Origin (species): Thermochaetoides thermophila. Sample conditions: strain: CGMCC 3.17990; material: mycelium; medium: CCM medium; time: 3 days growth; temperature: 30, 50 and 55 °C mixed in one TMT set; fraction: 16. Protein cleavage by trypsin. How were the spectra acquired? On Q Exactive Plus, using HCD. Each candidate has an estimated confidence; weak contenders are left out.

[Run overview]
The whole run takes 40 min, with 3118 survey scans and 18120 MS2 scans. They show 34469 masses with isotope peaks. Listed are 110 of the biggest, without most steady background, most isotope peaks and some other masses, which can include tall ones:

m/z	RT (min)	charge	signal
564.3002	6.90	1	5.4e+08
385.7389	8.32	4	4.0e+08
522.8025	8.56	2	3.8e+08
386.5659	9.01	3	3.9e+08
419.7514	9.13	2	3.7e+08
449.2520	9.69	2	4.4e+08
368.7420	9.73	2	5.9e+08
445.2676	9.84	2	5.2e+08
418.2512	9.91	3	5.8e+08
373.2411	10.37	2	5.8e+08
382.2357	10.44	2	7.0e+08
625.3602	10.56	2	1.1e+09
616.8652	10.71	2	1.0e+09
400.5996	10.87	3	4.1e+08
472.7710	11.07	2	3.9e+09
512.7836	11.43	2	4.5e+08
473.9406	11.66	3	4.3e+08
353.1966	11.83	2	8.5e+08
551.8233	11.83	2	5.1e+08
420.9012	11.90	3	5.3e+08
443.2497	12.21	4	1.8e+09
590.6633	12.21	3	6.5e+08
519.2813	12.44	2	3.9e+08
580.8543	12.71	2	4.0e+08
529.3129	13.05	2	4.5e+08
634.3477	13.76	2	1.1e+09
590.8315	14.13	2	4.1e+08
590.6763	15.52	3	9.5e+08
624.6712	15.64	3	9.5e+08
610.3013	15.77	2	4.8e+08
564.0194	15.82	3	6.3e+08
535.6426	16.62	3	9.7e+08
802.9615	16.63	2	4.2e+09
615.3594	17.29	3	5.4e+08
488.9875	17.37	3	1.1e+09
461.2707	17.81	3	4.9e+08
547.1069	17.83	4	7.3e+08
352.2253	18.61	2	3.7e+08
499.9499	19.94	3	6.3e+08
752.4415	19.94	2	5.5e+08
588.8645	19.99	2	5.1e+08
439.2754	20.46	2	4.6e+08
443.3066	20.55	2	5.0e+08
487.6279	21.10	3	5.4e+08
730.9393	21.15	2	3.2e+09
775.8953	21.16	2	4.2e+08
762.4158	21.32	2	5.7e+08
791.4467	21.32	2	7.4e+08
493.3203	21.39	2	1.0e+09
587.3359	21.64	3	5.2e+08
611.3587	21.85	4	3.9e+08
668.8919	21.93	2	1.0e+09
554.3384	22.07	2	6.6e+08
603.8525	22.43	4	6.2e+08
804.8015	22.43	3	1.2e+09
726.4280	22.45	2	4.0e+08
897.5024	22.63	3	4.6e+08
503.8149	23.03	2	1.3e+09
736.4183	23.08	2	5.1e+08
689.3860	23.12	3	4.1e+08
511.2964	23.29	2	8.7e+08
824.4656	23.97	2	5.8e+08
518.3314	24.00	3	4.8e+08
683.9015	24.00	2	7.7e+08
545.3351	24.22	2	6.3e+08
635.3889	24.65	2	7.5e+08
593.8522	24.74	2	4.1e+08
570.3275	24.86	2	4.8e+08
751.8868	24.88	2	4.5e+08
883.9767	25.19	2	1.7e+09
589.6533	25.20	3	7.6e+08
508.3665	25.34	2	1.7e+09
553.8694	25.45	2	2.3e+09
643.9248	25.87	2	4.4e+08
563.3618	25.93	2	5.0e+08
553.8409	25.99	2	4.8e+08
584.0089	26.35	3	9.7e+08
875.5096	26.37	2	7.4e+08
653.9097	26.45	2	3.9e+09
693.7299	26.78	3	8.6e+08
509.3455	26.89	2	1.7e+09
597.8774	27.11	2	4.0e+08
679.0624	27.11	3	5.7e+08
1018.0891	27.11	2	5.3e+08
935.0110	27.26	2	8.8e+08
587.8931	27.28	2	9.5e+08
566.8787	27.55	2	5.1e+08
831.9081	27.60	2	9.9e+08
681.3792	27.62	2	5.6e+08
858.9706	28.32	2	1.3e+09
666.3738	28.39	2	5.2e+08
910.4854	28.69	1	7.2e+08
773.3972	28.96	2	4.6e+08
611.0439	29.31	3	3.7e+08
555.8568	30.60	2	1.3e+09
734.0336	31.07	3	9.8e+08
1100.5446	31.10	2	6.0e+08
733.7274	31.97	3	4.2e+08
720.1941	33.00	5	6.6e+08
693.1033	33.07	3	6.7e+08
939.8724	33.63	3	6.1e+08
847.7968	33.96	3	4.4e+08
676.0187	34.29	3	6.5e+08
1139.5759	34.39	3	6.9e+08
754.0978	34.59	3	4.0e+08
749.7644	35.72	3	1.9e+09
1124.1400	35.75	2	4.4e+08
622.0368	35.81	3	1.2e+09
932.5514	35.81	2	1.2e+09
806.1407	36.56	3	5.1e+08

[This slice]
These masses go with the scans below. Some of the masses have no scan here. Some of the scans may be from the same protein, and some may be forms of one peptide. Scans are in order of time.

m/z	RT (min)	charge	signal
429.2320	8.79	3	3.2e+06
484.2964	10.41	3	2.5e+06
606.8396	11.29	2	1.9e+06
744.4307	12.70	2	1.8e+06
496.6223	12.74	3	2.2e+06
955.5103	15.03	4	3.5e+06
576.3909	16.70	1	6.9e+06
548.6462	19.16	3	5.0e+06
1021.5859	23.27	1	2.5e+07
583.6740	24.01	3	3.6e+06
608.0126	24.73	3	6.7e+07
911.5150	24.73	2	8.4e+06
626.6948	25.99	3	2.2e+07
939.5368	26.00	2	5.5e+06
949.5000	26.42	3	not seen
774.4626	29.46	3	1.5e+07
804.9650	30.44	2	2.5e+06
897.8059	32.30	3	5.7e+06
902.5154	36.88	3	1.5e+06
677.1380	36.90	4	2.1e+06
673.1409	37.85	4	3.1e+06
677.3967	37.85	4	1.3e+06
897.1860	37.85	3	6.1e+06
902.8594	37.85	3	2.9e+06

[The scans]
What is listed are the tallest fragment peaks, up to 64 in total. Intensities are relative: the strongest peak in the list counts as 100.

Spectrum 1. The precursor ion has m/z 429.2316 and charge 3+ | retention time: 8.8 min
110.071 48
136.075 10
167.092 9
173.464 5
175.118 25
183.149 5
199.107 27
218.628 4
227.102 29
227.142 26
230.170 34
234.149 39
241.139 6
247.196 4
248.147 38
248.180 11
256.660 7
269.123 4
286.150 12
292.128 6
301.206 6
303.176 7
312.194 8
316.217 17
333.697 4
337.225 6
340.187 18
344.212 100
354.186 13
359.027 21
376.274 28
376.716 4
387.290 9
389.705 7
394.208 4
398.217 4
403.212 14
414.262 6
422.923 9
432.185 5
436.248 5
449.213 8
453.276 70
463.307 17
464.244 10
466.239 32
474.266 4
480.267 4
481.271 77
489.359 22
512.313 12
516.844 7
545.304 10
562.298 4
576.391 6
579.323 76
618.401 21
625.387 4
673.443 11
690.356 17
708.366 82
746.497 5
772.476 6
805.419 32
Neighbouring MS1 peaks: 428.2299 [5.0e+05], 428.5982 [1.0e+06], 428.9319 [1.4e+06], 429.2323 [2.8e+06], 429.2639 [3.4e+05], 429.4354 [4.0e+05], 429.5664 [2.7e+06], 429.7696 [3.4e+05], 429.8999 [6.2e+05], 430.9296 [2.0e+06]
Peak assignments: {"110.071": "immonium H", "136.075": "immonium Y", "175.118": "y1", "199.107": "internal PE-CO", "227.102": "internal PE", "230.170": "cleaved tag", "241.139": "b2²⁺", "286.150": "y2-NH3", "292.128": "internal YQ", "303.176": "y2", "316.217": "a1", "340.187": "internal PEL", "344.212": "b1", "354.186": "b4²⁺", "394.208": "y6-H2O²⁺", "403.212": "y6²⁺", "449.213": "y3-NH3", "453.276": "a2", "464.244": "b2-NH3", "466.239": "y3", "481.271": "b2", "562.298": "y4-NH3", "579.323": "y4", "690.356": "y5-H2O", "708.366": "y5", "805.419": "y6"}
Proposed sequence: [TMT6plex]-NHPELYQR, probability 0.99
From: Translation machinery-associated protein 22 (CTHT_0003250, G0RZK2, Chaetomium thermophilum)

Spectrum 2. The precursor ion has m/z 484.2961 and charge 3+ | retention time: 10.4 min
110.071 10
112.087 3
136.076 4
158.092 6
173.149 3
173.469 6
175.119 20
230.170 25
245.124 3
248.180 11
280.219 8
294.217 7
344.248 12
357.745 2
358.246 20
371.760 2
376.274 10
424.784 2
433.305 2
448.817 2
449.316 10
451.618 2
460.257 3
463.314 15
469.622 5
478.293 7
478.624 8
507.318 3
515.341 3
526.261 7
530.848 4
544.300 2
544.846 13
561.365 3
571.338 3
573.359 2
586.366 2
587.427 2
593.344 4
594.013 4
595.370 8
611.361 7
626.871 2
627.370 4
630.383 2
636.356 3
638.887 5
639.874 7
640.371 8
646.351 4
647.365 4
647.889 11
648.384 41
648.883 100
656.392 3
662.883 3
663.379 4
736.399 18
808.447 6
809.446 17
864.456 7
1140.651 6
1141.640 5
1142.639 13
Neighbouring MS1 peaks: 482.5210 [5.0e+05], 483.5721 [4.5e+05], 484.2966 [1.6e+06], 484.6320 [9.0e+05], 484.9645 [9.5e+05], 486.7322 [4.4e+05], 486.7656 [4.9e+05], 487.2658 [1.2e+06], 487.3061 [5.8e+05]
Peak assignments: {"112.087": "immonium R-NH3", "136.076": "immonium Y", "158.092": "y1-NH3", "175.119": "y1", "230.170": "cleaved tag", "245.124": "y2-NH3", "294.217": "b1²⁺", "358.246": "b2²⁺", "463.314": "b4²⁺", "478.293": "precursor-H2O³⁺", "478.624": "precursor-NH3³⁺", "526.261": "y4", "544.846": "b5²⁺", "586.366": "b6-H2O²⁺", "587.427": "b1", "595.370": "b6²⁺", "638.887": "b7²⁺", "736.399": "y6", "864.456": "y7"}
Proposed sequence: [TMT6plex]-K[TMT6plex]QPIYTSR, probability 0.99
From: Uncharacterized protein (CTHT_0045630, G0S9F0, Chaetomium thermophilum)

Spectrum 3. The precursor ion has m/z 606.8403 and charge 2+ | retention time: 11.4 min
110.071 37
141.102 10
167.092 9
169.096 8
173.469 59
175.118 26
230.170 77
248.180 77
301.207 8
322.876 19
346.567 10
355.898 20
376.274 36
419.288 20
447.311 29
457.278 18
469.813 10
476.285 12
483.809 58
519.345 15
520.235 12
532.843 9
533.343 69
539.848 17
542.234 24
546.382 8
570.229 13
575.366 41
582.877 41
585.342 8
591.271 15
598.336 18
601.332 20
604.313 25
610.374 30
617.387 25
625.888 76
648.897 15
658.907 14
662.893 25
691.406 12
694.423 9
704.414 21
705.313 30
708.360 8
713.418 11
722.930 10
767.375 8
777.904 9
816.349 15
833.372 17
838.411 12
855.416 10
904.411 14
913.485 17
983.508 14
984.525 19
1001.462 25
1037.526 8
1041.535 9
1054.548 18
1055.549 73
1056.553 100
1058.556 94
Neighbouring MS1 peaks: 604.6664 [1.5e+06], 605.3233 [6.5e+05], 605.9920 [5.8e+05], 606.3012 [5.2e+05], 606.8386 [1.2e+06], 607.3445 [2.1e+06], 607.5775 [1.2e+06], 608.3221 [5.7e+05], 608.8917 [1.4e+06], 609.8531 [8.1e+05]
Peak assignments: nothing assigned
Proposed sequence: no peptide assigned
Seems to contain ions of: [TMT6plex]-ASTDYAK[TMT6plex] (2+), giving y1 376.274, y2 447.311, b4 604.313, y3 610.374, b5 767.375, b6 838.411, y6 913.485

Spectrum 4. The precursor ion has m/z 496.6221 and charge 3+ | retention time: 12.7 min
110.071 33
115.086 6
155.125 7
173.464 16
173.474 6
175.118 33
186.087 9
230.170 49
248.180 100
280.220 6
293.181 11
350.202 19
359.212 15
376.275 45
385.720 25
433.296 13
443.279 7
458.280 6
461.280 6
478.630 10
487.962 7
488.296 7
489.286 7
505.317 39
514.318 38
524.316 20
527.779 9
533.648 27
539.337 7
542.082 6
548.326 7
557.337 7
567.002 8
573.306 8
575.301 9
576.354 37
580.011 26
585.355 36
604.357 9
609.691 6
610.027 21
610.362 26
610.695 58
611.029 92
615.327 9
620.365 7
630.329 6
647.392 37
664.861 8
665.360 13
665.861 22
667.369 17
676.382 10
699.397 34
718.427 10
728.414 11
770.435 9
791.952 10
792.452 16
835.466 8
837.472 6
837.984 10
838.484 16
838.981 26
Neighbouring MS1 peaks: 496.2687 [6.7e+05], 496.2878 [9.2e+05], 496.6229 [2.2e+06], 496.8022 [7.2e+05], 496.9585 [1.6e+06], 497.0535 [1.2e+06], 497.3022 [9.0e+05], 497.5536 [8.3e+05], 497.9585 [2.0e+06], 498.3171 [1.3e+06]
Peak assignments: {"230.170": "cleaved tag", "376.275": "y1", "443.279": "b3", "488.296": "y2-NH3", "505.317": "y2", "514.318": "b4", "576.354": "y3", "585.355": "b5", "647.392": "y4", "699.397": "b6", "718.427": "y5", "770.435": "b7"}
Proposed sequence: [TMT6plex]-AAAAANAAAAEK[TMT6plex], probability 0.99
From: Putative fkbp12-associated protein (CTHT_0056760, G0SCC8, Chaetomium thermophilum)

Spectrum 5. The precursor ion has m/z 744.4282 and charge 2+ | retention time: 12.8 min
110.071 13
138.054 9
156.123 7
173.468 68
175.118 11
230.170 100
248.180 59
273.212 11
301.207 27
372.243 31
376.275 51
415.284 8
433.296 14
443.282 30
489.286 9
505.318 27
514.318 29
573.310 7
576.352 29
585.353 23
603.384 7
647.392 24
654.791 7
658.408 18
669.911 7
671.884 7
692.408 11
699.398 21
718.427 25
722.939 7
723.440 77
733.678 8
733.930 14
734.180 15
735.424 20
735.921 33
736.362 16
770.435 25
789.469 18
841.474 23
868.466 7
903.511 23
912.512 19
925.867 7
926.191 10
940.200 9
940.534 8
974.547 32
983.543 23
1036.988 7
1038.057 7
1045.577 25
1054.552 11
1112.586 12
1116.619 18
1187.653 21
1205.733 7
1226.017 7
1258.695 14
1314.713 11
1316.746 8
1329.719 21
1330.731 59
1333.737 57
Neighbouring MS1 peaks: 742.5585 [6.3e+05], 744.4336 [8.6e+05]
Same neutral mass as scan 4, at another charge and at about the same time. Shared peaks include that scan's b5, b6, b7, y1, y2, y3, y4 and y5.
Peak assignments: {"230.170": "cleaved tag", "273.212": "a1", "301.207": "b1", "372.243": "b2", "376.275": "y1", "415.284": "a3", "443.282": "b3", "505.318": "y2", "514.318": "b4", "576.352": "y3", "585.353": "b5", "647.392": "y4", "699.398": "b6", "718.427": "y5", "735.424": "precursor-H2O²⁺", "735.921": "precursor-NH3²⁺", "770.435": "b7", "789.469": "y6", "841.474": "b8", "903.511": "y7", "912.512": "b9", "974.547": "y8", "983.543": "b10", "1045.577": "y9", "1112.586": "b11", "1116.619": "y10", "1187.653": "y11"}
Proposed sequence: [TMT6plex]-AAAAANAAAAEK[TMT6plex], probability 0.99
From: Putative fkbp12-associated protein (CTHT_0056760, G0SCC8, Chaetomium thermophilum)

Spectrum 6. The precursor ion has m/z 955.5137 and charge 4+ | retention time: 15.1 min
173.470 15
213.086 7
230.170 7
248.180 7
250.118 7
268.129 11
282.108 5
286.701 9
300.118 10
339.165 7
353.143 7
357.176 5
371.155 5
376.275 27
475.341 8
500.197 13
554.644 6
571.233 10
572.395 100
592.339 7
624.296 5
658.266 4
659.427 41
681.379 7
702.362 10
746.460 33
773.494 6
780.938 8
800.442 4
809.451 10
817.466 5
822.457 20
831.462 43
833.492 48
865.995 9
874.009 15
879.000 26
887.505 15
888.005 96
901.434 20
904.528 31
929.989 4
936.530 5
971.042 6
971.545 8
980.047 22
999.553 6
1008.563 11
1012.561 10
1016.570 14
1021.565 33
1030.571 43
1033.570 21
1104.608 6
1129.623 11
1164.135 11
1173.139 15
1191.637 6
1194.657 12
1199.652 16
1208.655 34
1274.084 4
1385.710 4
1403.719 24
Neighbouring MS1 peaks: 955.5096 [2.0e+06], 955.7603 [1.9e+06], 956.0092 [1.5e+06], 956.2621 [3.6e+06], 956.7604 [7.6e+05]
Peak assignments: {"213.086": "internal PD", "230.170": "cleaved tag", "282.108": "internal PDS-H2O", "286.701": "y3²⁺", "300.118": "internal PDS", "357.176": "internal PTSA", "371.155": "internal SAPD", "376.275": "y1", "475.341": "y2", "500.197": "internal PDSAE", "554.644": "b11³⁺", "571.233": "internal PDSAEA", "572.395": "y3", "592.339": "b12³⁺", "659.427": "y4", "702.362": "y12²⁺", "746.460": "y5", "773.494": "b3", "780.938": "b10²⁺", "822.457": "b11-H2O²⁺", "831.462": "b11²⁺", "833.492": "y6", "879.000": "b12-H2O²⁺", "887.505": "y7-NH3", "888.005": "b12²⁺", "904.528": "y7", "936.530": "b13²⁺", "971.042": "b14-H2O²⁺", "971.545": "b14-H2O²⁺ isotope", "980.047": "b14²⁺", "1021.565": "b15-H2O²⁺", "1030.571": "b15²⁺", "1033.570": "y8", "1104.608": "y9", "1129.623": "b17²⁺", "1164.135": "b18-H2O²⁺", "1173.139": "b18²⁺", "1191.637": "y10", "1199.652": "b19-H2O²⁺", "1208.655": "b19²⁺", "1385.710": "y12-H2O", "1403.719": "y12"}
Proposed sequence: [TMT6plex]-K[TMT6plex]ADRDQVSTTTLPSTPTSAPDSAEASSSPVK[TMT6plex], probability 0.99
From: Uncharacterized protein (CTHT_0019920, G0S371, Chaetomium thermophilum)

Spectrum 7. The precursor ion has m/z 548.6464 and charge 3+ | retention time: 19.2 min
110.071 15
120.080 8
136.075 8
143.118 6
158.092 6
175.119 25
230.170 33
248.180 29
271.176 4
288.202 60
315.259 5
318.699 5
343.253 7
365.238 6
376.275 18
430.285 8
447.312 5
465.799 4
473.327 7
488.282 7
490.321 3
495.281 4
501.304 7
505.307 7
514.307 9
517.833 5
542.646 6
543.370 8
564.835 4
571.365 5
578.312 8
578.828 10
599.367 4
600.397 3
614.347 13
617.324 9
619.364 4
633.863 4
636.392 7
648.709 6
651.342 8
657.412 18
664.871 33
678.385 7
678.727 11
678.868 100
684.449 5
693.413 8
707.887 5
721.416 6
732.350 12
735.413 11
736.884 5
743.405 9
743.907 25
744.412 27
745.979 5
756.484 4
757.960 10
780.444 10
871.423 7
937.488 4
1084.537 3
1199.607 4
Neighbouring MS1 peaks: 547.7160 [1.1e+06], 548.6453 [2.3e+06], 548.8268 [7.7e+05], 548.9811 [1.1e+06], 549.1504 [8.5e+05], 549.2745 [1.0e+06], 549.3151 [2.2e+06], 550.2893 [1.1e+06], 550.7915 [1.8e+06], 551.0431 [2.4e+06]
Peak assignments: {"158.092": "y1-NH3", "175.119": "y1", "230.170": "cleaved tag", "271.176": "y2-NH3", "288.202": "y2", "315.259": "a1", "343.253": "b1", "430.285": "b2", "488.282": "y4", "505.307": "b8-H2O²⁺", "514.307": "b8²⁺", "542.646": "precursor-H2O³⁺", "543.370": "b3", "578.828": "b9²⁺", "614.347": "b10²⁺", "617.324": "y5", "651.342": "y12²⁺", "657.412": "b5", "678.868": "b11²⁺", "732.350": "y6", "735.413": "b12²⁺", "756.484": "b6", "871.423": "y7-NH3", "1084.537": "y10-NH3"}
Proposed sequence: [TMT6plex]-ISLGGVRDEAEIR, probability 0.99
From: Lon protease homolog 2, peroxisomal (CTHT_0033370, G0S5R7, Chaetomium thermophilum)

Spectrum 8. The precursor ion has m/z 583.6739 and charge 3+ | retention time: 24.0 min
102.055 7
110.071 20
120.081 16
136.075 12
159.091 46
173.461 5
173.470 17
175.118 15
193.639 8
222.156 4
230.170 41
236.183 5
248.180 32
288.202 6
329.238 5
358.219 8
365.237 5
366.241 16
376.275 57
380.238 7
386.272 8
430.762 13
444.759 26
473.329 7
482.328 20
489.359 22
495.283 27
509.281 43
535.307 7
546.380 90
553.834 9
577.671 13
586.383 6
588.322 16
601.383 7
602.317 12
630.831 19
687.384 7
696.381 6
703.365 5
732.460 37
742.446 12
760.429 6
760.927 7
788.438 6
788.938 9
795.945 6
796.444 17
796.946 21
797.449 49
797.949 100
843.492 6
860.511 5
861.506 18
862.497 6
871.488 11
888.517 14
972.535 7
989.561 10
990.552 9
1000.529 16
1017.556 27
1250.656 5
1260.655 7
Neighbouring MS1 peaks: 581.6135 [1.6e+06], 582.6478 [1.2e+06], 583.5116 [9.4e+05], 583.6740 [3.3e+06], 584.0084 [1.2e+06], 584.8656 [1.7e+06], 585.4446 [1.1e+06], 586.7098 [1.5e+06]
Peak assignments: {"102.055": "immonium E", "136.075": "immonium Y", "159.091": "immonium W", "193.639": "b1²⁺", "230.170": "cleaved tag", "358.219": "y4-NH3²⁺", "376.275": "y1", "380.238": "b4²⁺", "386.272": "b1", "444.759": "b5²⁺", "482.328": "b2-NH3", "489.359": "y2", "509.281": "b6²⁺", "546.380": "y3", "577.671": "precursor-H2O³⁺", "602.317": "b7²⁺", "630.831": "b8²⁺", "732.460": "y4", "742.446": "b4-NH3", "843.492": "y5-H2O", "861.506": "y5", "871.488": "b5-NH3", "888.517": "b5", "972.535": "y6-H2O", "989.561": "a6", "990.552": "y6", "1000.529": "b6-NH3", "1017.556": "b6", "1250.656": "y8", "1260.655": "b8"}
Proposed sequence: [TMT6plex]-RIPYEEWGLK[TMT6plex], probability 0.99
From: Mitochondrial K+-H+ exchange-related-domain-containing protein (CTHT_0039170, G0S3X0, Chaetomium thermophilum)

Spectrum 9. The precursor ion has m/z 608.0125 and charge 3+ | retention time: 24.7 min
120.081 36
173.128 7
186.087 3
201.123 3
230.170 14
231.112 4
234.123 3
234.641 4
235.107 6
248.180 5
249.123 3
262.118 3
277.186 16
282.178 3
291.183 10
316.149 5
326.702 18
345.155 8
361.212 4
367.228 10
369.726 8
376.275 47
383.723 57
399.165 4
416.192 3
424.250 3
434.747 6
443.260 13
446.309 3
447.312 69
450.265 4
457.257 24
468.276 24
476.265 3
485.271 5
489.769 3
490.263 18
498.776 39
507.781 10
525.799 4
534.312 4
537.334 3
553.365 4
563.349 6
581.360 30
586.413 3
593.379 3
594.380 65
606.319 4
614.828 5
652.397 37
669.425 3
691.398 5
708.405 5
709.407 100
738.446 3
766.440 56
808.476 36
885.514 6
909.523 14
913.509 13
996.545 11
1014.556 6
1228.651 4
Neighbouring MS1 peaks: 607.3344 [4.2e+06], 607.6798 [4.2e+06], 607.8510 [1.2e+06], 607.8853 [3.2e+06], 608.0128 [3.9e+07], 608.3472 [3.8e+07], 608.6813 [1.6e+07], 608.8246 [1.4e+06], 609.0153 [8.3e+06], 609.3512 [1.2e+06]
Peak assignments: {"120.081": "immonium F", "173.128": "internal TV-CO", "186.087": "internal AN", "201.123": "internal TV", "230.170": "cleaved tag", "231.112": "internal FT-H2O", "234.123": "internal NF-CO", "234.641": "b2²⁺", "249.123": "internal FT", "262.118": "internal NF", "282.178": "b3-H2O²⁺", "291.183": "b3²⁺", "316.149": "internal TVD", "326.702": "b4²⁺", "367.228": "b1", "376.275": "y1", "383.723": "b5²⁺", "447.312": "y2", "450.265": "b2-H2O", "457.257": "b6²⁺", "468.276": "b2", "498.776": "b7-H2O²⁺", "507.781": "b7²⁺", "553.365": "a3", "563.349": "b3-H2O", "581.360": "b3", "594.380": "y3", "606.319": "b9-NH3²⁺", "614.828": "b9²⁺", "652.397": "b4", "691.398": "y4-H2O", "709.407": "y4", "738.446": "a5", "766.440": "b5", "808.476": "y5", "885.514": "a6", "909.523": "y6", "913.509": "b6", "996.545": "b7-H2O", "1014.556": "b7", "1228.651": "b9"}
Proposed sequence: [TMT6plex]-HTIANFTVDFAK[TMT6plex], probability 0.99
From: Peptidase M1 leukotriene A4 hydrolase/aminopeptidase C-terminal domain-containing protein (CTHT_0062520, G0SE57, Chaetomium thermophilum)

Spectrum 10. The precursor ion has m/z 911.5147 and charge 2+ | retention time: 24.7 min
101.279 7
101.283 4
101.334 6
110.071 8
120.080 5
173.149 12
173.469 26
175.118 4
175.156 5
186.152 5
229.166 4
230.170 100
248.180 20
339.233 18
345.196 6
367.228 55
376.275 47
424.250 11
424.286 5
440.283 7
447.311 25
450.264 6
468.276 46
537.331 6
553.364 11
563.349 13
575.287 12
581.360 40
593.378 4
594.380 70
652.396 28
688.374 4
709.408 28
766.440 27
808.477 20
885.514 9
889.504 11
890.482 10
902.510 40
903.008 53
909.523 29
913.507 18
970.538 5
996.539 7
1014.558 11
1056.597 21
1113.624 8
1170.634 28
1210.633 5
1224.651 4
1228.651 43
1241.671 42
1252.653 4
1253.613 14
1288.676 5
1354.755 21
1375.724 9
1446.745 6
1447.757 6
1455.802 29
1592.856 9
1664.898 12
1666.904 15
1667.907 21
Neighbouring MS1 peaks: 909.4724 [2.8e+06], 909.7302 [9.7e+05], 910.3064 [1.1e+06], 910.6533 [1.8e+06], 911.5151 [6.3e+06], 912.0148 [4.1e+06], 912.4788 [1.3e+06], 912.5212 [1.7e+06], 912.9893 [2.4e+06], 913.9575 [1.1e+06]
The same neutral mass as scan 9, at another charge and at about the same time. Recurring here: that scan's b7, b9, y1, y2, y3, y4, y5 and y6.
Peak assignments: {"110.071": "immonium H", "120.080": "immonium F", "230.170": "cleaved tag", "339.233": "a1", "367.228": "b1", "376.275": "y1", "440.283": "a2", "447.311": "y2", "450.264": "b2-H2O", "468.276": "b2", "553.364": "a3", "563.349": "b3-H2O", "581.360": "b3", "594.380": "y3", "652.396": "b4", "709.408": "y4", "766.440": "b5", "808.477": "y5", "885.514": "a6", "902.510": "precursor-H2O²⁺", "903.008": "precursor-NH3²⁺", "909.523": "y6", "913.507": "b6", "996.539": "b7-H2O", "1014.558": "b7", "1056.597": "y7", "1113.624": "b8", "1170.634": "y8", "1210.633": "b9-H2O", "1224.651": "y9-NH3", "1228.651": "b9", "1241.671": "y9", "1354.755": "y10", "1375.724": "b10", "1446.745": "b11", "1447.757": "b11 isotope", "1455.802": "y11"}
Proposed sequence: [TMT6plex]-HTIANFTVDFAK[TMT6plex], probability 0.99
From: Peptidase M1 leukotriene A4 hydrolase/aminopeptidase C-terminal domain-containing protein (CTHT_0062520, G0SE57, Chaetomium thermophilum)

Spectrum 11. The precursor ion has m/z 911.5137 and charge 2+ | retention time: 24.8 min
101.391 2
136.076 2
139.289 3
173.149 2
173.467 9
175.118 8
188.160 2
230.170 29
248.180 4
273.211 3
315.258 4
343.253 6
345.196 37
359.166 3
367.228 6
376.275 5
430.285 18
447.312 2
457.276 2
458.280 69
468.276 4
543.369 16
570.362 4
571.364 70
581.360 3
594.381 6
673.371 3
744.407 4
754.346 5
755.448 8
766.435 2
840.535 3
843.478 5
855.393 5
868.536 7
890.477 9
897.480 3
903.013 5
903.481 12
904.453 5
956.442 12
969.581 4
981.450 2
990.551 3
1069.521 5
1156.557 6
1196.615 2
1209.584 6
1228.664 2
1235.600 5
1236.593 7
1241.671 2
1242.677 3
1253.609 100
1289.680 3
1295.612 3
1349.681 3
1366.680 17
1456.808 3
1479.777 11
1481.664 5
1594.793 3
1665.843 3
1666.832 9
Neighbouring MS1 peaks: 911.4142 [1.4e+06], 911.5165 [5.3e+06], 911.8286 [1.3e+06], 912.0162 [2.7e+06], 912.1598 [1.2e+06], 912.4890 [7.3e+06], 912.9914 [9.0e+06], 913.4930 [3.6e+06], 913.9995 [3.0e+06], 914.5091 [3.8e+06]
Same precursor as scan 10 and at about the same time. The peaks in common include scan 10's b2, b3, b5, b9, y1, y2, y3 and y9.
Peak assignments: {"230.170": "cleaved tag", "367.228": "b1", "376.275": "y1", "430.285": "y2-NH3", "447.312": "y2", "468.276": "b2", "581.360": "b3", "594.381": "y3", "766.435": "b5", "903.013": "precursor-NH3²⁺", "1228.664": "b9", "1241.671": "y9", "1242.677": "y9 isotope"}
Proposed sequence: [TMT6plex]-HTIANFTVDFAK[TMT6plex], probability 0.90
From: Peptidase M1 leukotriene A4 hydrolase/aminopeptidase C-terminal domain-containing protein (CTHT_0062520, G0SE57, Chaetomium thermophilum)

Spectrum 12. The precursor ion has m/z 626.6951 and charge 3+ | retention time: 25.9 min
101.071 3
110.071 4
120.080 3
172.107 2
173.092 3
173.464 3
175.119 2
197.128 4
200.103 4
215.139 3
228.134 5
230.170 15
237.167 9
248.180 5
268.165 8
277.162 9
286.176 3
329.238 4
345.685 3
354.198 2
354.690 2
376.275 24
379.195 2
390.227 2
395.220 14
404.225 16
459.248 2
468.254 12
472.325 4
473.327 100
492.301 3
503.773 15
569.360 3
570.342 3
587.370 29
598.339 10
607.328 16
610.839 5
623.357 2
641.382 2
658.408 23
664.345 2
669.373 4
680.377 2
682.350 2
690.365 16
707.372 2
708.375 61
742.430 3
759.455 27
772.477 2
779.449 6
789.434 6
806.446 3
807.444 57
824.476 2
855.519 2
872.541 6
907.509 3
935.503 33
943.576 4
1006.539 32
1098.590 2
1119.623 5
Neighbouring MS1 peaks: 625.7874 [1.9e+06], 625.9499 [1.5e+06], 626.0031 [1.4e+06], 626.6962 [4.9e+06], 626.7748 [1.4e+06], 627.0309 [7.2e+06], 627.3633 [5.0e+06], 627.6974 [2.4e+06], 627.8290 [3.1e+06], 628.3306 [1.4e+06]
Peak assignments: {"101.071": "immonium Q", "172.107": "internal QA-CO", "173.092": "internal TA", "197.128": "internal LT-H2O", "200.103": "internal QA", "215.139": "internal LT", "228.134": "internal VQ", "230.170": "cleaved tag", "237.167": "y2²⁺", "268.165": "internal ALT-H2O", "286.176": "internal ALT", "329.238": "b1", "376.275": "y1", "473.327": "y2", "492.301": "b2", "569.360": "y3-H2O", "570.342": "y3-NH3", "587.370": "y3", "607.328": "b3", "641.382": "y4-NH3", "658.408": "y4", "680.377": "a4", "690.365": "b4-H2O", "708.375": "b4", "742.430": "y5-NH3", "759.455": "y5", "779.449": "a5", "789.434": "b5-H2O", "807.444": "b5", "855.519": "y6-NH3", "872.541": "y6", "907.509": "a6", "935.503": "b6", "943.576": "y7", "1006.539": "b7", "1119.623": "b8"}
Proposed sequence: [TMT6plex]-VYDTVQALTANPK[TMT6plex], probability 0.99
From: 37S ribosomal protein S25, mitochondrial (CTHT_0001410, G0RZ20, Chaetomium thermophilum)

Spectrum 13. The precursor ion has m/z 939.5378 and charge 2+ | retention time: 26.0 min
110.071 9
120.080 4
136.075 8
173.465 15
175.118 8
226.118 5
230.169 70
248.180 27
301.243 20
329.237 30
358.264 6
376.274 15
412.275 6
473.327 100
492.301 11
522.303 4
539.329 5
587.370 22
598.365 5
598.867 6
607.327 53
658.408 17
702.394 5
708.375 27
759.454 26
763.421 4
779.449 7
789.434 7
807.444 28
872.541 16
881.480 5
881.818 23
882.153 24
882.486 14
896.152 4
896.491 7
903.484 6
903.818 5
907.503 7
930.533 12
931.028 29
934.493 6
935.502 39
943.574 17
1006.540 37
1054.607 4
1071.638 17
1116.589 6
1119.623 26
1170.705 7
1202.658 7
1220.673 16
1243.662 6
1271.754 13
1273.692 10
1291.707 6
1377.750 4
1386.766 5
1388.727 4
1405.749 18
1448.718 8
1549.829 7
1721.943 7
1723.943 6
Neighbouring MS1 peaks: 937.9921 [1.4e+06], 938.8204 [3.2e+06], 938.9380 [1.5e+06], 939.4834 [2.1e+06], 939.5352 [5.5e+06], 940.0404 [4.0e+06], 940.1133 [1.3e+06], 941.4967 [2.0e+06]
Same neutral mass as scan 12, at another charge and at about the same time. Shared peaks include that scan's b8, y1, y2, y3, y4, y5, y6 and y7.
Peak assignments: {"136.075": "immonium Y", "230.169": "cleaved tag", "301.243": "a1", "329.237": "b1", "358.264": "y1-H2O", "376.274": "y1", "473.327": "y2", "492.301": "b2", "587.370": "y3", "607.327": "b3", "658.408": "y4", "708.375": "b4", "759.454": "y5", "779.449": "a5", "789.434": "b5-H2O", "807.444": "b5", "872.541": "y6", "907.503": "a6", "930.533": "precursor-H2O²⁺", "931.028": "precursor-NH3²⁺", "935.502": "b6", "943.574": "y7", "1006.540": "b7", "1054.607": "y8-NH3", "1071.638": "y8", "1119.623": "b8", "1170.705": "y9", "1202.658": "b9-H2O", "1220.673": "b9", "1271.754": "y10", "1273.692": "b10-H2O", "1291.707": "b10", "1377.750": "a11", "1386.766": "y11", "1388.727": "b11-NH3", "1405.749": "b11", "1549.829": "y12"}
Proposed sequence: [TMT6plex]-VYDTVQALTANPK[TMT6plex], probability 0.99
From: 37S ribosomal protein S25, mitochondrial (CTHT_0001410, G0RZ20, Chaetomium thermophilum)

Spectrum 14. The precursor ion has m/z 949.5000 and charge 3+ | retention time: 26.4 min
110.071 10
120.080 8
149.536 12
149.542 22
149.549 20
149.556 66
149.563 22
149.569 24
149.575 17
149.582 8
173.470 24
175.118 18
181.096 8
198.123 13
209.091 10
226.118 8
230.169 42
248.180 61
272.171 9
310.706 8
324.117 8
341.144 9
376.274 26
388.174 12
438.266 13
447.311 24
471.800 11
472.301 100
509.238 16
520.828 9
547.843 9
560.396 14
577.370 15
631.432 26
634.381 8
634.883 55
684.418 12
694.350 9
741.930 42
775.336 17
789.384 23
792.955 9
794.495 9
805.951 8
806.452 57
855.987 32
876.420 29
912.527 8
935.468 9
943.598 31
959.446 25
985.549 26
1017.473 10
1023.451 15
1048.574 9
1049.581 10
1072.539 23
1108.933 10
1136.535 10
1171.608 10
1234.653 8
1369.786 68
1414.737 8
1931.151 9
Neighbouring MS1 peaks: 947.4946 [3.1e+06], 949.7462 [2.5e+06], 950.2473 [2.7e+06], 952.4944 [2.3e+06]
Peak assignments: {"175.118": "y1", "230.169": "cleaved tag", "272.171": "y2", "472.301": "b5²⁺", "520.828": "b6²⁺", "577.370": "b7²⁺", "634.883": "b8²⁺", "684.418": "b9²⁺", "741.930": "b10²⁺", "789.384": "y8", "806.452": "b11²⁺", "855.987": "b12²⁺", "876.420": "y9", "912.527": "b13²⁺", "943.598": "b5", "959.446": "y10-CH4SO", "1023.451": "y10", "1072.539": "y11-CH4SO", "1136.535": "y11", "1171.608": "b19-H2O²⁺"}
Proposed sequence: [TMT6plex]-K[TMT6plex]AGLDPLDVDEVIM[Oxidation]SGGTSNTPR, probability 0.99
From: Putative heat shock protein (CTHT_0008010, G0RZX9, Chaetomium thermophilum)

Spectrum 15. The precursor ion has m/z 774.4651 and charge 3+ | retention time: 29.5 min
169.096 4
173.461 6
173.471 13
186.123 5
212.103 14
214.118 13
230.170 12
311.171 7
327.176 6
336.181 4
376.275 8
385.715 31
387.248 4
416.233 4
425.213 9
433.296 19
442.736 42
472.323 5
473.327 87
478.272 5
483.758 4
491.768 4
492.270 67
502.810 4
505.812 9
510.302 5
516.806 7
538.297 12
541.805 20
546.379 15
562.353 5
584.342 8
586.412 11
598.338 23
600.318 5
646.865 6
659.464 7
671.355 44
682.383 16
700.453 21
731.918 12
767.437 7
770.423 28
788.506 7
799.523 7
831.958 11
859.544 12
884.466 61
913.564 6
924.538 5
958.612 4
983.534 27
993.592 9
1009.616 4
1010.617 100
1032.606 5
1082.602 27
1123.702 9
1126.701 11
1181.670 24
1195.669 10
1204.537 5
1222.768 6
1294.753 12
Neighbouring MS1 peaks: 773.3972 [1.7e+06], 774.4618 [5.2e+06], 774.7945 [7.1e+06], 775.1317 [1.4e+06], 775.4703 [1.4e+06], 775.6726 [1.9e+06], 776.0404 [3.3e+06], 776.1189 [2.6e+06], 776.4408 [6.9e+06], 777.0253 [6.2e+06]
Peak assignments: {"230.170": "cleaved tag", "376.275": "y1", "387.248": "b3²⁺", "433.296": "y2", "516.806": "b6²⁺", "546.379": "y3", "598.338": "b7²⁺", "646.865": "b8²⁺", "659.464": "y4", "682.383": "b9²⁺", "731.918": "b10²⁺", "767.437": "b11²⁺", "788.506": "y5", "831.958": "b12²⁺", "859.544": "y6", "958.612": "y7", "1032.606": "b6", "1126.701": "y9", "1195.669": "b7"}
Proposed sequence: [TMT6plex]-AK[TMT6plex]DTSAYPAVAELLGK[TMT6plex], probability 0.90
From: Peptidase M1 leukotriene A4 hydrolase/aminopeptidase C-terminal domain-containing protein (CTHT_0062520, G0SE57, Chaetomium thermophilum)

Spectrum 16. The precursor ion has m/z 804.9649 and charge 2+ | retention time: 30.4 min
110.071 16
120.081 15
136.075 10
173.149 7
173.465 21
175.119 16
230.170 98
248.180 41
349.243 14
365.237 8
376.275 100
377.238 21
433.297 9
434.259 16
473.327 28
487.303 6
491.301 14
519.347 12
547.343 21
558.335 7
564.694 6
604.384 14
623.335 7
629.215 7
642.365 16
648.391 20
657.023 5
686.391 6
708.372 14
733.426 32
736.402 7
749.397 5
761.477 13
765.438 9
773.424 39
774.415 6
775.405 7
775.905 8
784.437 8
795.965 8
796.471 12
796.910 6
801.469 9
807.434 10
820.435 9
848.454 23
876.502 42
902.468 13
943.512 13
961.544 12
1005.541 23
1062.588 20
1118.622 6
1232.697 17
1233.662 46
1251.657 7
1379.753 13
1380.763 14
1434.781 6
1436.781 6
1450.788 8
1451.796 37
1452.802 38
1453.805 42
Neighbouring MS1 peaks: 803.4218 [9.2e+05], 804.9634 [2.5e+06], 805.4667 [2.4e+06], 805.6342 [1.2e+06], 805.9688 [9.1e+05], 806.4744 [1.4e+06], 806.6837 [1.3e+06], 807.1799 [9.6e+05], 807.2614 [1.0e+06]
Peak assignments: {"120.081": "immonium F", "230.170": "cleaved tag", "349.243": "a1", "376.275": "y1", "377.238": "b1", "434.259": "b2", "491.301": "y2", "519.347": "a3", "547.343": "b3", "604.384": "y3", "648.391": "b4", "733.426": "y4", "761.477": "b5", "795.965": "precursor-H2O²⁺", "796.471": "precursor-H2O²⁺ isotope", "848.454": "y5", "876.502": "b6", "961.544": "y6", "1005.541": "b7", "1062.588": "y7", "1118.622": "b8", "1232.697": "y9", "1233.662": "b9"}
Proposed sequence: [TMT6plex]-FGLTIDELDK[TMT6plex], probability 0.99
From: Putative fkbp12-associated protein (CTHT_0056760, G0SCC8, Chaetomium thermophilum)

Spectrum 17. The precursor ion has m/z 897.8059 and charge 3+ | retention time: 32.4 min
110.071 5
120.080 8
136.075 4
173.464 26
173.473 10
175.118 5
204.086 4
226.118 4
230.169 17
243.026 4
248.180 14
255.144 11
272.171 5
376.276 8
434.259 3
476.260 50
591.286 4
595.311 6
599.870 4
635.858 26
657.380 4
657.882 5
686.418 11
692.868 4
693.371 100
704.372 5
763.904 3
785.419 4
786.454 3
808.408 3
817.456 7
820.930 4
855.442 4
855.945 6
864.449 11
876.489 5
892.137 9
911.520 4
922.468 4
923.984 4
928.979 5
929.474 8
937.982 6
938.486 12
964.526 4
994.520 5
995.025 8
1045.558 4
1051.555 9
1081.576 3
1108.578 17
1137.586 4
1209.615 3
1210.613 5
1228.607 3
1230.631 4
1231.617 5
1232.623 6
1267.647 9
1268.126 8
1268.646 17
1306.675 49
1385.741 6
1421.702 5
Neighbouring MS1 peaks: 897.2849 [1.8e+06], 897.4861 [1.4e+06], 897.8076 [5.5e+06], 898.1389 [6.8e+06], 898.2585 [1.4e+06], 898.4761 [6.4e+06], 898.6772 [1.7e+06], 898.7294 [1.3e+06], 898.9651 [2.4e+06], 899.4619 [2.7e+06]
Peak assignments: {"120.080": "immonium F", "175.118": "y1", "226.118": "internal PQ", "230.169": "cleaved tag", "255.144": "y2-NH3", "272.171": "y2", "434.259": "b2", "476.260": "y4", "591.286": "y5", "635.858": "b9²⁺", "686.418": "b4-NH3", "693.371": "b10²⁺", "704.372": "y6", "785.419": "b12²⁺", "817.456": "y7", "820.930": "b13²⁺", "855.442": "b14-H2O²⁺", "855.945": "b14-H2O²⁺ isotope", "864.449": "b14²⁺", "892.137": "precursor-NH3³⁺", "911.520": "b6-NH3", "928.979": "b15-H2O²⁺", "929.474": "b15-NH3²⁺", "937.982": "b15²⁺", "938.486": "b15²⁺ isotope", "964.526": "y8", "994.520": "b16²⁺", "995.025": "b16²⁺ isotope", "1051.555": "y9", "1108.578": "b18²⁺", "1209.615": "y11", "1210.613": "b20²⁺", "1306.675": "y12", "1385.741": "b10", "1421.702": "y13"}
Proposed sequence: [TMT6plex]-GFLRPQINDDPSASFLLDGFPR, probability 0.99
From: GTP:AMP phosphotransferase, mitochondrial (ADK2, G0SHV0, Chaetomium thermophilum)

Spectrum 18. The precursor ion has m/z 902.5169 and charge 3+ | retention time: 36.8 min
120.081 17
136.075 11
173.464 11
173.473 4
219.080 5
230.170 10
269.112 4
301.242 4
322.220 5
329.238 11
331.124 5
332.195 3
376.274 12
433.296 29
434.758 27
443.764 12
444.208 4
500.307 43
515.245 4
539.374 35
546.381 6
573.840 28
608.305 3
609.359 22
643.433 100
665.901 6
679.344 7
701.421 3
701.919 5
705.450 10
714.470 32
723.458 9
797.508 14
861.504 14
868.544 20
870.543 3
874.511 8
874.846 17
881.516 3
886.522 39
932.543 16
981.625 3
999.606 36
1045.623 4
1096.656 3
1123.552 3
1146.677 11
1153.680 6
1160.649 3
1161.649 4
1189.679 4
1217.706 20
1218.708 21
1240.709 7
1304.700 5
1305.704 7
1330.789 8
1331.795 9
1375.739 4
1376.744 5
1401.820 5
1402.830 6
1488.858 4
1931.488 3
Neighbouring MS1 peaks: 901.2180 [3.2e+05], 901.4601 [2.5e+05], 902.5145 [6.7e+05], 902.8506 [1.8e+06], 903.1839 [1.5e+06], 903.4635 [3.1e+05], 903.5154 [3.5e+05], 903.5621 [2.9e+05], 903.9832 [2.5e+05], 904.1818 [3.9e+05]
Peak assignments: {"120.081": "immonium F", "136.075": "immonium Y", "219.080": "internal AM[Oxidation]", "230.170": "cleaved tag", "301.242": "a1", "322.220": "y4²⁺", "329.238": "b1", "331.124": "internal ASGD", "332.195": "internal LFA", "376.274": "y1", "433.296": "y2", "539.374": "b3", "546.381": "y3", "608.305": "internal PSYLF", "643.433": "y4", "679.344": "internal PSYLFA", "705.450": "b5-H2O", "714.470": "y5", "723.458": "b5", "797.508": "y6-CH4SO", "861.504": "y6", "868.544": "y7-CH4SO", "886.522": "b6", "932.543": "y7", "981.625": "y8-CH4SO", "999.606": "b7", "1045.623": "y8", "1096.656": "y9-CH4SO", "1146.677": "b8", "1153.680": "y10-CH4SO", "1160.649": "y9", "1161.649": "y9 isotope", "1217.706": "b9", "1218.708": "b9 isotope", "1240.709": "y11-CH4SO", "1304.700": "y11", "1305.704": "y11 isotope", "1330.789": "b10", "1331.795": "b10 isotope", "1375.739": "y12", "1376.744": "y12 isotope", "1401.820": "b11", "1402.830": "b11 isotope", "1488.858": "b12"}
Proposed sequence: [TMT6plex]-VPIPSYLFALASGDIAM[Oxidation]APIGK[TMT6plex], probability 0.99
From: Peptidase M1 leukotriene A4 hydrolase/aminopeptidase C-terminal domain-containing protein (CTHT_0062520, G0SE57, Chaetomium thermophilum)

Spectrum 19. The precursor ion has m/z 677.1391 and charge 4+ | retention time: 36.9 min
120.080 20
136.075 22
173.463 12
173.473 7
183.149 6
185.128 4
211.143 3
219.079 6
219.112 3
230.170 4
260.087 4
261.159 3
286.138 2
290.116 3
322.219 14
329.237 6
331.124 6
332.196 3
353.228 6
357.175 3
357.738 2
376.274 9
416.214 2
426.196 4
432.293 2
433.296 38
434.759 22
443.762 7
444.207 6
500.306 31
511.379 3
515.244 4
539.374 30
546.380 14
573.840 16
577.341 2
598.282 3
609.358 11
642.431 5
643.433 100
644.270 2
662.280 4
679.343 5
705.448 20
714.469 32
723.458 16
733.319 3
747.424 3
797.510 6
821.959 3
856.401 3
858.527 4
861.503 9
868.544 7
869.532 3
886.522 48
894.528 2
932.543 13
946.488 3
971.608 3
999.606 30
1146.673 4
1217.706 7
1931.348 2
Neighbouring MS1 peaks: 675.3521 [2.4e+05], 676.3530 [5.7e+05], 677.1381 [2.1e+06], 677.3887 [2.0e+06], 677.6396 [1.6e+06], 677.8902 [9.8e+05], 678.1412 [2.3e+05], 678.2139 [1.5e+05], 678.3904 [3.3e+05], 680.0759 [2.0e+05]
The same neutral mass as scan 18, at another charge and at about the same time. The peaks in common include scan 18's y1, y2, y3, y4, y4²⁺, y5, y6 and y7.
Peak assignments: {"120.080": "immonium F", "136.075": "immonium Y", "183.149": "internal PI-CO", "185.128": "internal AL", "211.143": "internal PI", "219.079": "internal AM[Oxidation]", "219.112": "internal FA", "230.170": "cleaved tag", "260.087": "internal SGD", "261.159": "internal LF", "286.138": "internal GDI", "290.116": "internal AM[Oxidation]A", "322.219": "y4²⁺", "329.237": "b1", "331.124": "internal ASGD", "332.196": "internal LFA", "357.175": "internal GDIA", "357.738": "y5²⁺", "376.274": "y1", "433.296": "y2", "511.379": "a3", "539.374": "b3", "546.380": "y3", "643.433": "y4", "679.343": "internal PSYLFA", "705.448": "b5-H2O", "714.469": "y5", "723.458": "b5", "797.510": "y6-CH4SO", "858.527": "a6", "861.503": "y6", "868.544": "y7-CH4SO", "886.522": "b6", "932.543": "y7", "971.608": "a7", "999.606": "b7", "1146.673": "b8", "1217.706": "b9"}
Proposed sequence: [TMT6plex]-VPIPSYLFALASGDIAM[Oxidation]APIGK[TMT6plex], probability 0.99
From: Peptidase M1 leukotriene A4 hydrolase/aminopeptidase C-terminal domain-containing protein (CTHT_0062520, G0SE57, Chaetomium thermophilum)

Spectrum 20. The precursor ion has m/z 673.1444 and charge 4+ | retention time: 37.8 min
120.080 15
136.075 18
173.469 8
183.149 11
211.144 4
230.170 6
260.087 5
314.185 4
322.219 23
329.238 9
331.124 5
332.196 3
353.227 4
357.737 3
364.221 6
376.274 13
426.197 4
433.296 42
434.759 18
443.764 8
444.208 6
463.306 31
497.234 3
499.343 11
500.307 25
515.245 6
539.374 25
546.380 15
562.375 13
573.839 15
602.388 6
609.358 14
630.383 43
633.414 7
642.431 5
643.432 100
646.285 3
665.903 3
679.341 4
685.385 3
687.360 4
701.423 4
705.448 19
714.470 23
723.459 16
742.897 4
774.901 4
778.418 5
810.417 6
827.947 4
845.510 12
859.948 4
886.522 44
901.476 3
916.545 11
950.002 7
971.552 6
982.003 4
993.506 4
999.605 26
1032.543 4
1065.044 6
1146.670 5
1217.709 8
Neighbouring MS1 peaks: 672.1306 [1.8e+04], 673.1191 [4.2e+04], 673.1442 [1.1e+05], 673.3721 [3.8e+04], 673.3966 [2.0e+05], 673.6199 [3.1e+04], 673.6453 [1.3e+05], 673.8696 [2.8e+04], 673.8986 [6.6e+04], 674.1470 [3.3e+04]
Relative to scan 19, this peptide measures about 15.98 Da lighter. Recurring here: that scan's b9, y1, y2, y3, y4, y4²⁺, y5 and y5²⁺. Moved by the same mass: scan 19's y6 to 845.510, y7 to 916.545.
Peak assignments: {"120.080": "immonium F", "136.075": "immonium Y", "183.149": "internal PI-CO", "211.144": "internal PI", "230.170": "cleaved tag", "260.087": "internal SGD", "322.219": "y4²⁺", "329.238": "b1", "331.124": "internal ASGD", "332.196": "internal LFA", "357.737": "y5²⁺", "376.274": "y1", "433.296": "y2", "539.374": "b3", "546.380": "y3", "643.432": "y4", "679.341": "internal PSYLFA", "705.448": "b5-H2O", "714.470": "y5", "723.459": "b5", "845.510": "y6", "886.522": "b6", "916.545": "y7", "999.605": "b7", "1146.670": "b8", "1217.709": "b9"}
Proposed sequence: [TMT6plex]-VPIPSYLFALASGDIAMAPIGK[TMT6plex], probability 0.90
From: Peptidase M1 leukotriene A4 hydrolase/aminopeptidase C-terminal domain-containing protein (CTHT_0062520, G0SE57, Chaetomium thermophilum)

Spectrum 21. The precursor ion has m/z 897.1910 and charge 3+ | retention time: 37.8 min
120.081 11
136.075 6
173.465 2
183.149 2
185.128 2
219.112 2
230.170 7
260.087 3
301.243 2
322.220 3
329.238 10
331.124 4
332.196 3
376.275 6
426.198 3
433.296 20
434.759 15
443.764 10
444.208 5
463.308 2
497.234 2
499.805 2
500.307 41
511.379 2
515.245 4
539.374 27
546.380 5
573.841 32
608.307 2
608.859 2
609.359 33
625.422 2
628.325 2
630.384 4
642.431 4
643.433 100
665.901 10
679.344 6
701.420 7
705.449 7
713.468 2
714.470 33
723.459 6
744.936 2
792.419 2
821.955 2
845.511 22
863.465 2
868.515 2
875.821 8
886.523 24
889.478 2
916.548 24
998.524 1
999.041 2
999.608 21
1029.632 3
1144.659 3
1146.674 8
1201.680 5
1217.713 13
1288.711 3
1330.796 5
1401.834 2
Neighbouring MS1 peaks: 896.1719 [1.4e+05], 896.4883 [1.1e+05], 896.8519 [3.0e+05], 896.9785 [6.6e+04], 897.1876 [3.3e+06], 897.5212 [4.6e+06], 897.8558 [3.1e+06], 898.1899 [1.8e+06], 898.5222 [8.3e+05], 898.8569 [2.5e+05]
Same neutral mass as scan 20, in a different charge state and at about the same time. Shared peaks include scan 20's y1, y2, y3, y4, y4²⁺, y5, y6 and y7.
Peak assignments: {"120.081": "immonium F", "136.075": "immonium Y", "185.128": "internal AL", "219.112": "internal FA", "230.170": "cleaved tag", "260.087": "internal SGD", "301.243": "a1", "322.220": "y4²⁺", "329.238": "b1", "331.124": "internal ASGD", "332.196": "internal LFA", "376.275": "y1", "433.296": "y2", "511.379": "a3", "539.374": "b3", "546.380": "y3", "608.307": "internal PSYLF", "625.422": "y4-H2O", "643.433": "y4", "679.344": "internal PSYLFA", "705.449": "b5-H2O", "714.470": "y5", "723.459": "b5", "845.511": "y6", "868.515": "b6-H2O", "886.523": "b6", "916.548": "y7", "999.608": "b7", "1029.632": "y8", "1144.659": "y9", "1146.674": "b8", "1201.680": "y10", "1217.713": "b9", "1288.711": "y11", "1330.796": "b10", "1401.834": "b11"}
Proposed sequence: [TMT6plex]-VPIPSYLFALASGDIAMAPIGK[TMT6plex], probability 0.90
From: Peptidase M1 leukotriene A4 hydrolase/aminopeptidase C-terminal domain-containing protein (CTHT_0062520, G0SE57, Chaetomium thermophilum)

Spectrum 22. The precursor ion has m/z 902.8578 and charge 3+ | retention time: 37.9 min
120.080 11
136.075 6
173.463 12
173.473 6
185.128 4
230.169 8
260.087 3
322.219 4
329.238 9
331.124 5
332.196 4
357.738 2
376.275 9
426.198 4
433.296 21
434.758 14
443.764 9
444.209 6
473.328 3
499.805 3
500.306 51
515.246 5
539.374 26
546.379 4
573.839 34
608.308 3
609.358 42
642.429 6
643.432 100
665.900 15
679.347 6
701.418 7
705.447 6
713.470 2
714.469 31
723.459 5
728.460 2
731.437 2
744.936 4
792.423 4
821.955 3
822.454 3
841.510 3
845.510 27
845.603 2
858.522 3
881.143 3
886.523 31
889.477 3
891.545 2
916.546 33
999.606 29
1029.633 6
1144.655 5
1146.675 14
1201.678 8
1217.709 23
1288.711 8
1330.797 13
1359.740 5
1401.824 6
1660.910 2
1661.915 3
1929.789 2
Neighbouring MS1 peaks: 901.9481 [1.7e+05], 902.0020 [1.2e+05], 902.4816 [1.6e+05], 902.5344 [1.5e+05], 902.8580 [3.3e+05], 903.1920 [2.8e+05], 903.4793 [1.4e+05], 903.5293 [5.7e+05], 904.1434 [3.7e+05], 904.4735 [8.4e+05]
Peak assignments: {"120.080": "immonium F", "136.075": "immonium Y", "185.128": "internal AL", "230.169": "cleaved tag", "260.087": "internal SGD", "322.219": "y4²⁺", "329.238": "b1", "331.124": "internal ASGD", "332.196": "internal LFA", "357.738": "y5²⁺", "376.275": "y1", "433.296": "y2", "539.374": "b3", "546.379": "y3", "608.308": "internal PSYLF", "643.432": "y4", "679.347": "internal PSYLFA", "705.447": "b5-H2O", "714.469": "y5", "723.459": "b5", "858.522": "a6", "886.523": "b6", "999.606": "b7", "1146.675": "b8", "1217.709": "b9", "1330.797": "b10", "1401.824": "b11", "1660.910": "b14", "1661.915": "b14 isotope"}
Proposed sequence: [TMT6plex]-VPIPSYLFALASGDIAM[Oxidation]APIGK[TMT6plex] via the M+1 peak, probability 0.90
From: Peptidase M1 leukotriene A4 hydrolase/aminopeptidase C-terminal domain-containing protein (CTHT_0062520, G0SE57, Chaetomium thermophilum)

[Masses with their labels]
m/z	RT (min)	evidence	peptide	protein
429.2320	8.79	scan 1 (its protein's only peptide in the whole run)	[TMT6plex]-NHPELYQR	Translation machinery-associated protein 22 (G0RZK2) (rests on one peptide)
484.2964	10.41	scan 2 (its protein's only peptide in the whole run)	[TMT6plex]-K[TMT6plex]QPIYTSR	Uncharacterized protein (G0S9F0) (rests on one peptide)
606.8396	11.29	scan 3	unlabelled	-
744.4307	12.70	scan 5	[TMT6plex]-AAAAANAAAAEK[TMT6plex]	Putative fkbp12-associated protein (G0SCC8)
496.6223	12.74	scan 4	[TMT6plex]-AAAAANAAAAEK[TMT6plex]	Putative fkbp12-associated protein (G0SCC8)
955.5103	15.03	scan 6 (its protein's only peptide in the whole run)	[TMT6plex]-K[TMT6plex]ADRDQVSTTTLPSTPTSAPDSAEASSSPVK[TMT6plex]	Uncharacterized protein (G0S371) (rests on one peptide)
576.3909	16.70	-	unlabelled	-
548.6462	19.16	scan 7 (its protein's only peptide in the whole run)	[TMT6plex]-ISLGGVRDEAEIR	Lon protease homolog 2, peroxisomal (G0S5R7) (rests on one peptide)
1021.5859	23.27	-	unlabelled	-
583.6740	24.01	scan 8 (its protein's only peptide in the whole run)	[TMT6plex]-RIPYEEWGLK[TMT6plex]	Mitochondrial K+-H+ exchange-related-domain-containing protein (G0S3X0) (rests on one peptide)
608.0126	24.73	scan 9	[TMT6plex]-HTIANFTVDFAK[TMT6plex]	Peptidase M1 leukotriene A4 hydrolase/aminopeptidase C-terminal domain-containing protein (G0SE57)
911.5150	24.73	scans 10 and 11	[TMT6plex]-HTIANFTVDFAK[TMT6plex]	Peptidase M1 leukotriene A4 hydrolase/aminopeptidase C-terminal domain-containing protein (G0SE57)
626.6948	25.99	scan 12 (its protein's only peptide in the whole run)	[TMT6plex]-VYDTVQALTANPK[TMT6plex]	37S ribosomal protein S25, mitochondrial (G0RZ20) (rests on one peptide)
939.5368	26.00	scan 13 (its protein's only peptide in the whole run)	[TMT6plex]-VYDTVQALTANPK[TMT6plex]	37S ribosomal protein S25, mitochondrial (G0RZ20) (rests on one peptide)
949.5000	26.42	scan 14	[TMT6plex]-K[TMT6plex]AGLDPLDVDEVIM[Oxidation]SGGTSNTPR	Putative heat shock protein (G0RZX9)
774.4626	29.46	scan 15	[TMT6plex]-AK[TMT6plex]DTSAYPAVAELLGK[TMT6plex]	Peptidase M1 leukotriene A4 hydrolase/aminopeptidase C-terminal domain-containing protein (G0SE57)
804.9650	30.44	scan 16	[TMT6plex]-FGLTIDELDK[TMT6plex]	Putative fkbp12-associated protein (G0SCC8)
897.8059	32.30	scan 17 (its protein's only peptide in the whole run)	[TMT6plex]-GFLRPQINDDPSASFLLDGFPR	ADK2 (rests on one peptide)
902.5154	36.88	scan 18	[TMT6plex]-VPIPSYLFALASGDIAM[Oxidation]APIGK[TMT6plex]	Peptidase M1 leukotriene A4 hydrolase/aminopeptidase C-terminal domain-containing protein (G0SE57)
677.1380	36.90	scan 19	[TMT6plex]-VPIPSYLFALASGDIAM[Oxidation]APIGK[TMT6plex]	Peptidase M1 leukotriene A4 hydrolase/aminopeptidase C-terminal domain-containing protein (G0SE57)
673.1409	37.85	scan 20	[TMT6plex]-VPIPSYLFALASGDIAMAPIGK[TMT6plex]	Peptidase M1 leukotriene A4 hydrolase/aminopeptidase C-terminal domain-containing protein (G0SE57)
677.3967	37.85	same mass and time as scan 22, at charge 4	[TMT6plex]-VPIPSYLFALASGDIAM[Oxidation]APIGK[TMT6plex] via the M+1 peak	Peptidase M1 leukotriene A4 hydrolase/aminopeptidase C-terminal domain-containing protein (G0SE57)
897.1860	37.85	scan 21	[TMT6plex]-VPIPSYLFALASGDIAMAPIGK[TMT6plex]	Peptidase M1 leukotriene A4 hydrolase/aminopeptidase C-terminal domain-containing protein (G0SE57)
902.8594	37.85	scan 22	[TMT6plex]-VPIPSYLFALASGDIAM[Oxidation]APIGK[TMT6plex] via the M+1 peak	Peptidase M1 leukotriene A4 hydrolase/aminopeptidase C-terminal domain-containing protein (G0SE57)

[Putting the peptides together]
- Scans 4, 5 and 16: 2 peptides of Putative fkbp12-associated protein (CTHT_0056760, G0SCC8, Chaetomium thermophilum). These scans cover residues 972-981 and 1099-1110 of its 1258 residues.
- Scans 9, 10, 11, 15, 18, 19, 20, 21 and 22: 3 peptides of Peptidase M1 leukotriene A4 hydrolase/aminopeptidase C-terminal domain-containing protein (CTHT_0062520, G0SE57, Chaetomium thermophilum). These scans cover residues 20-31, 193-214 and 545-560 of its 612 residues.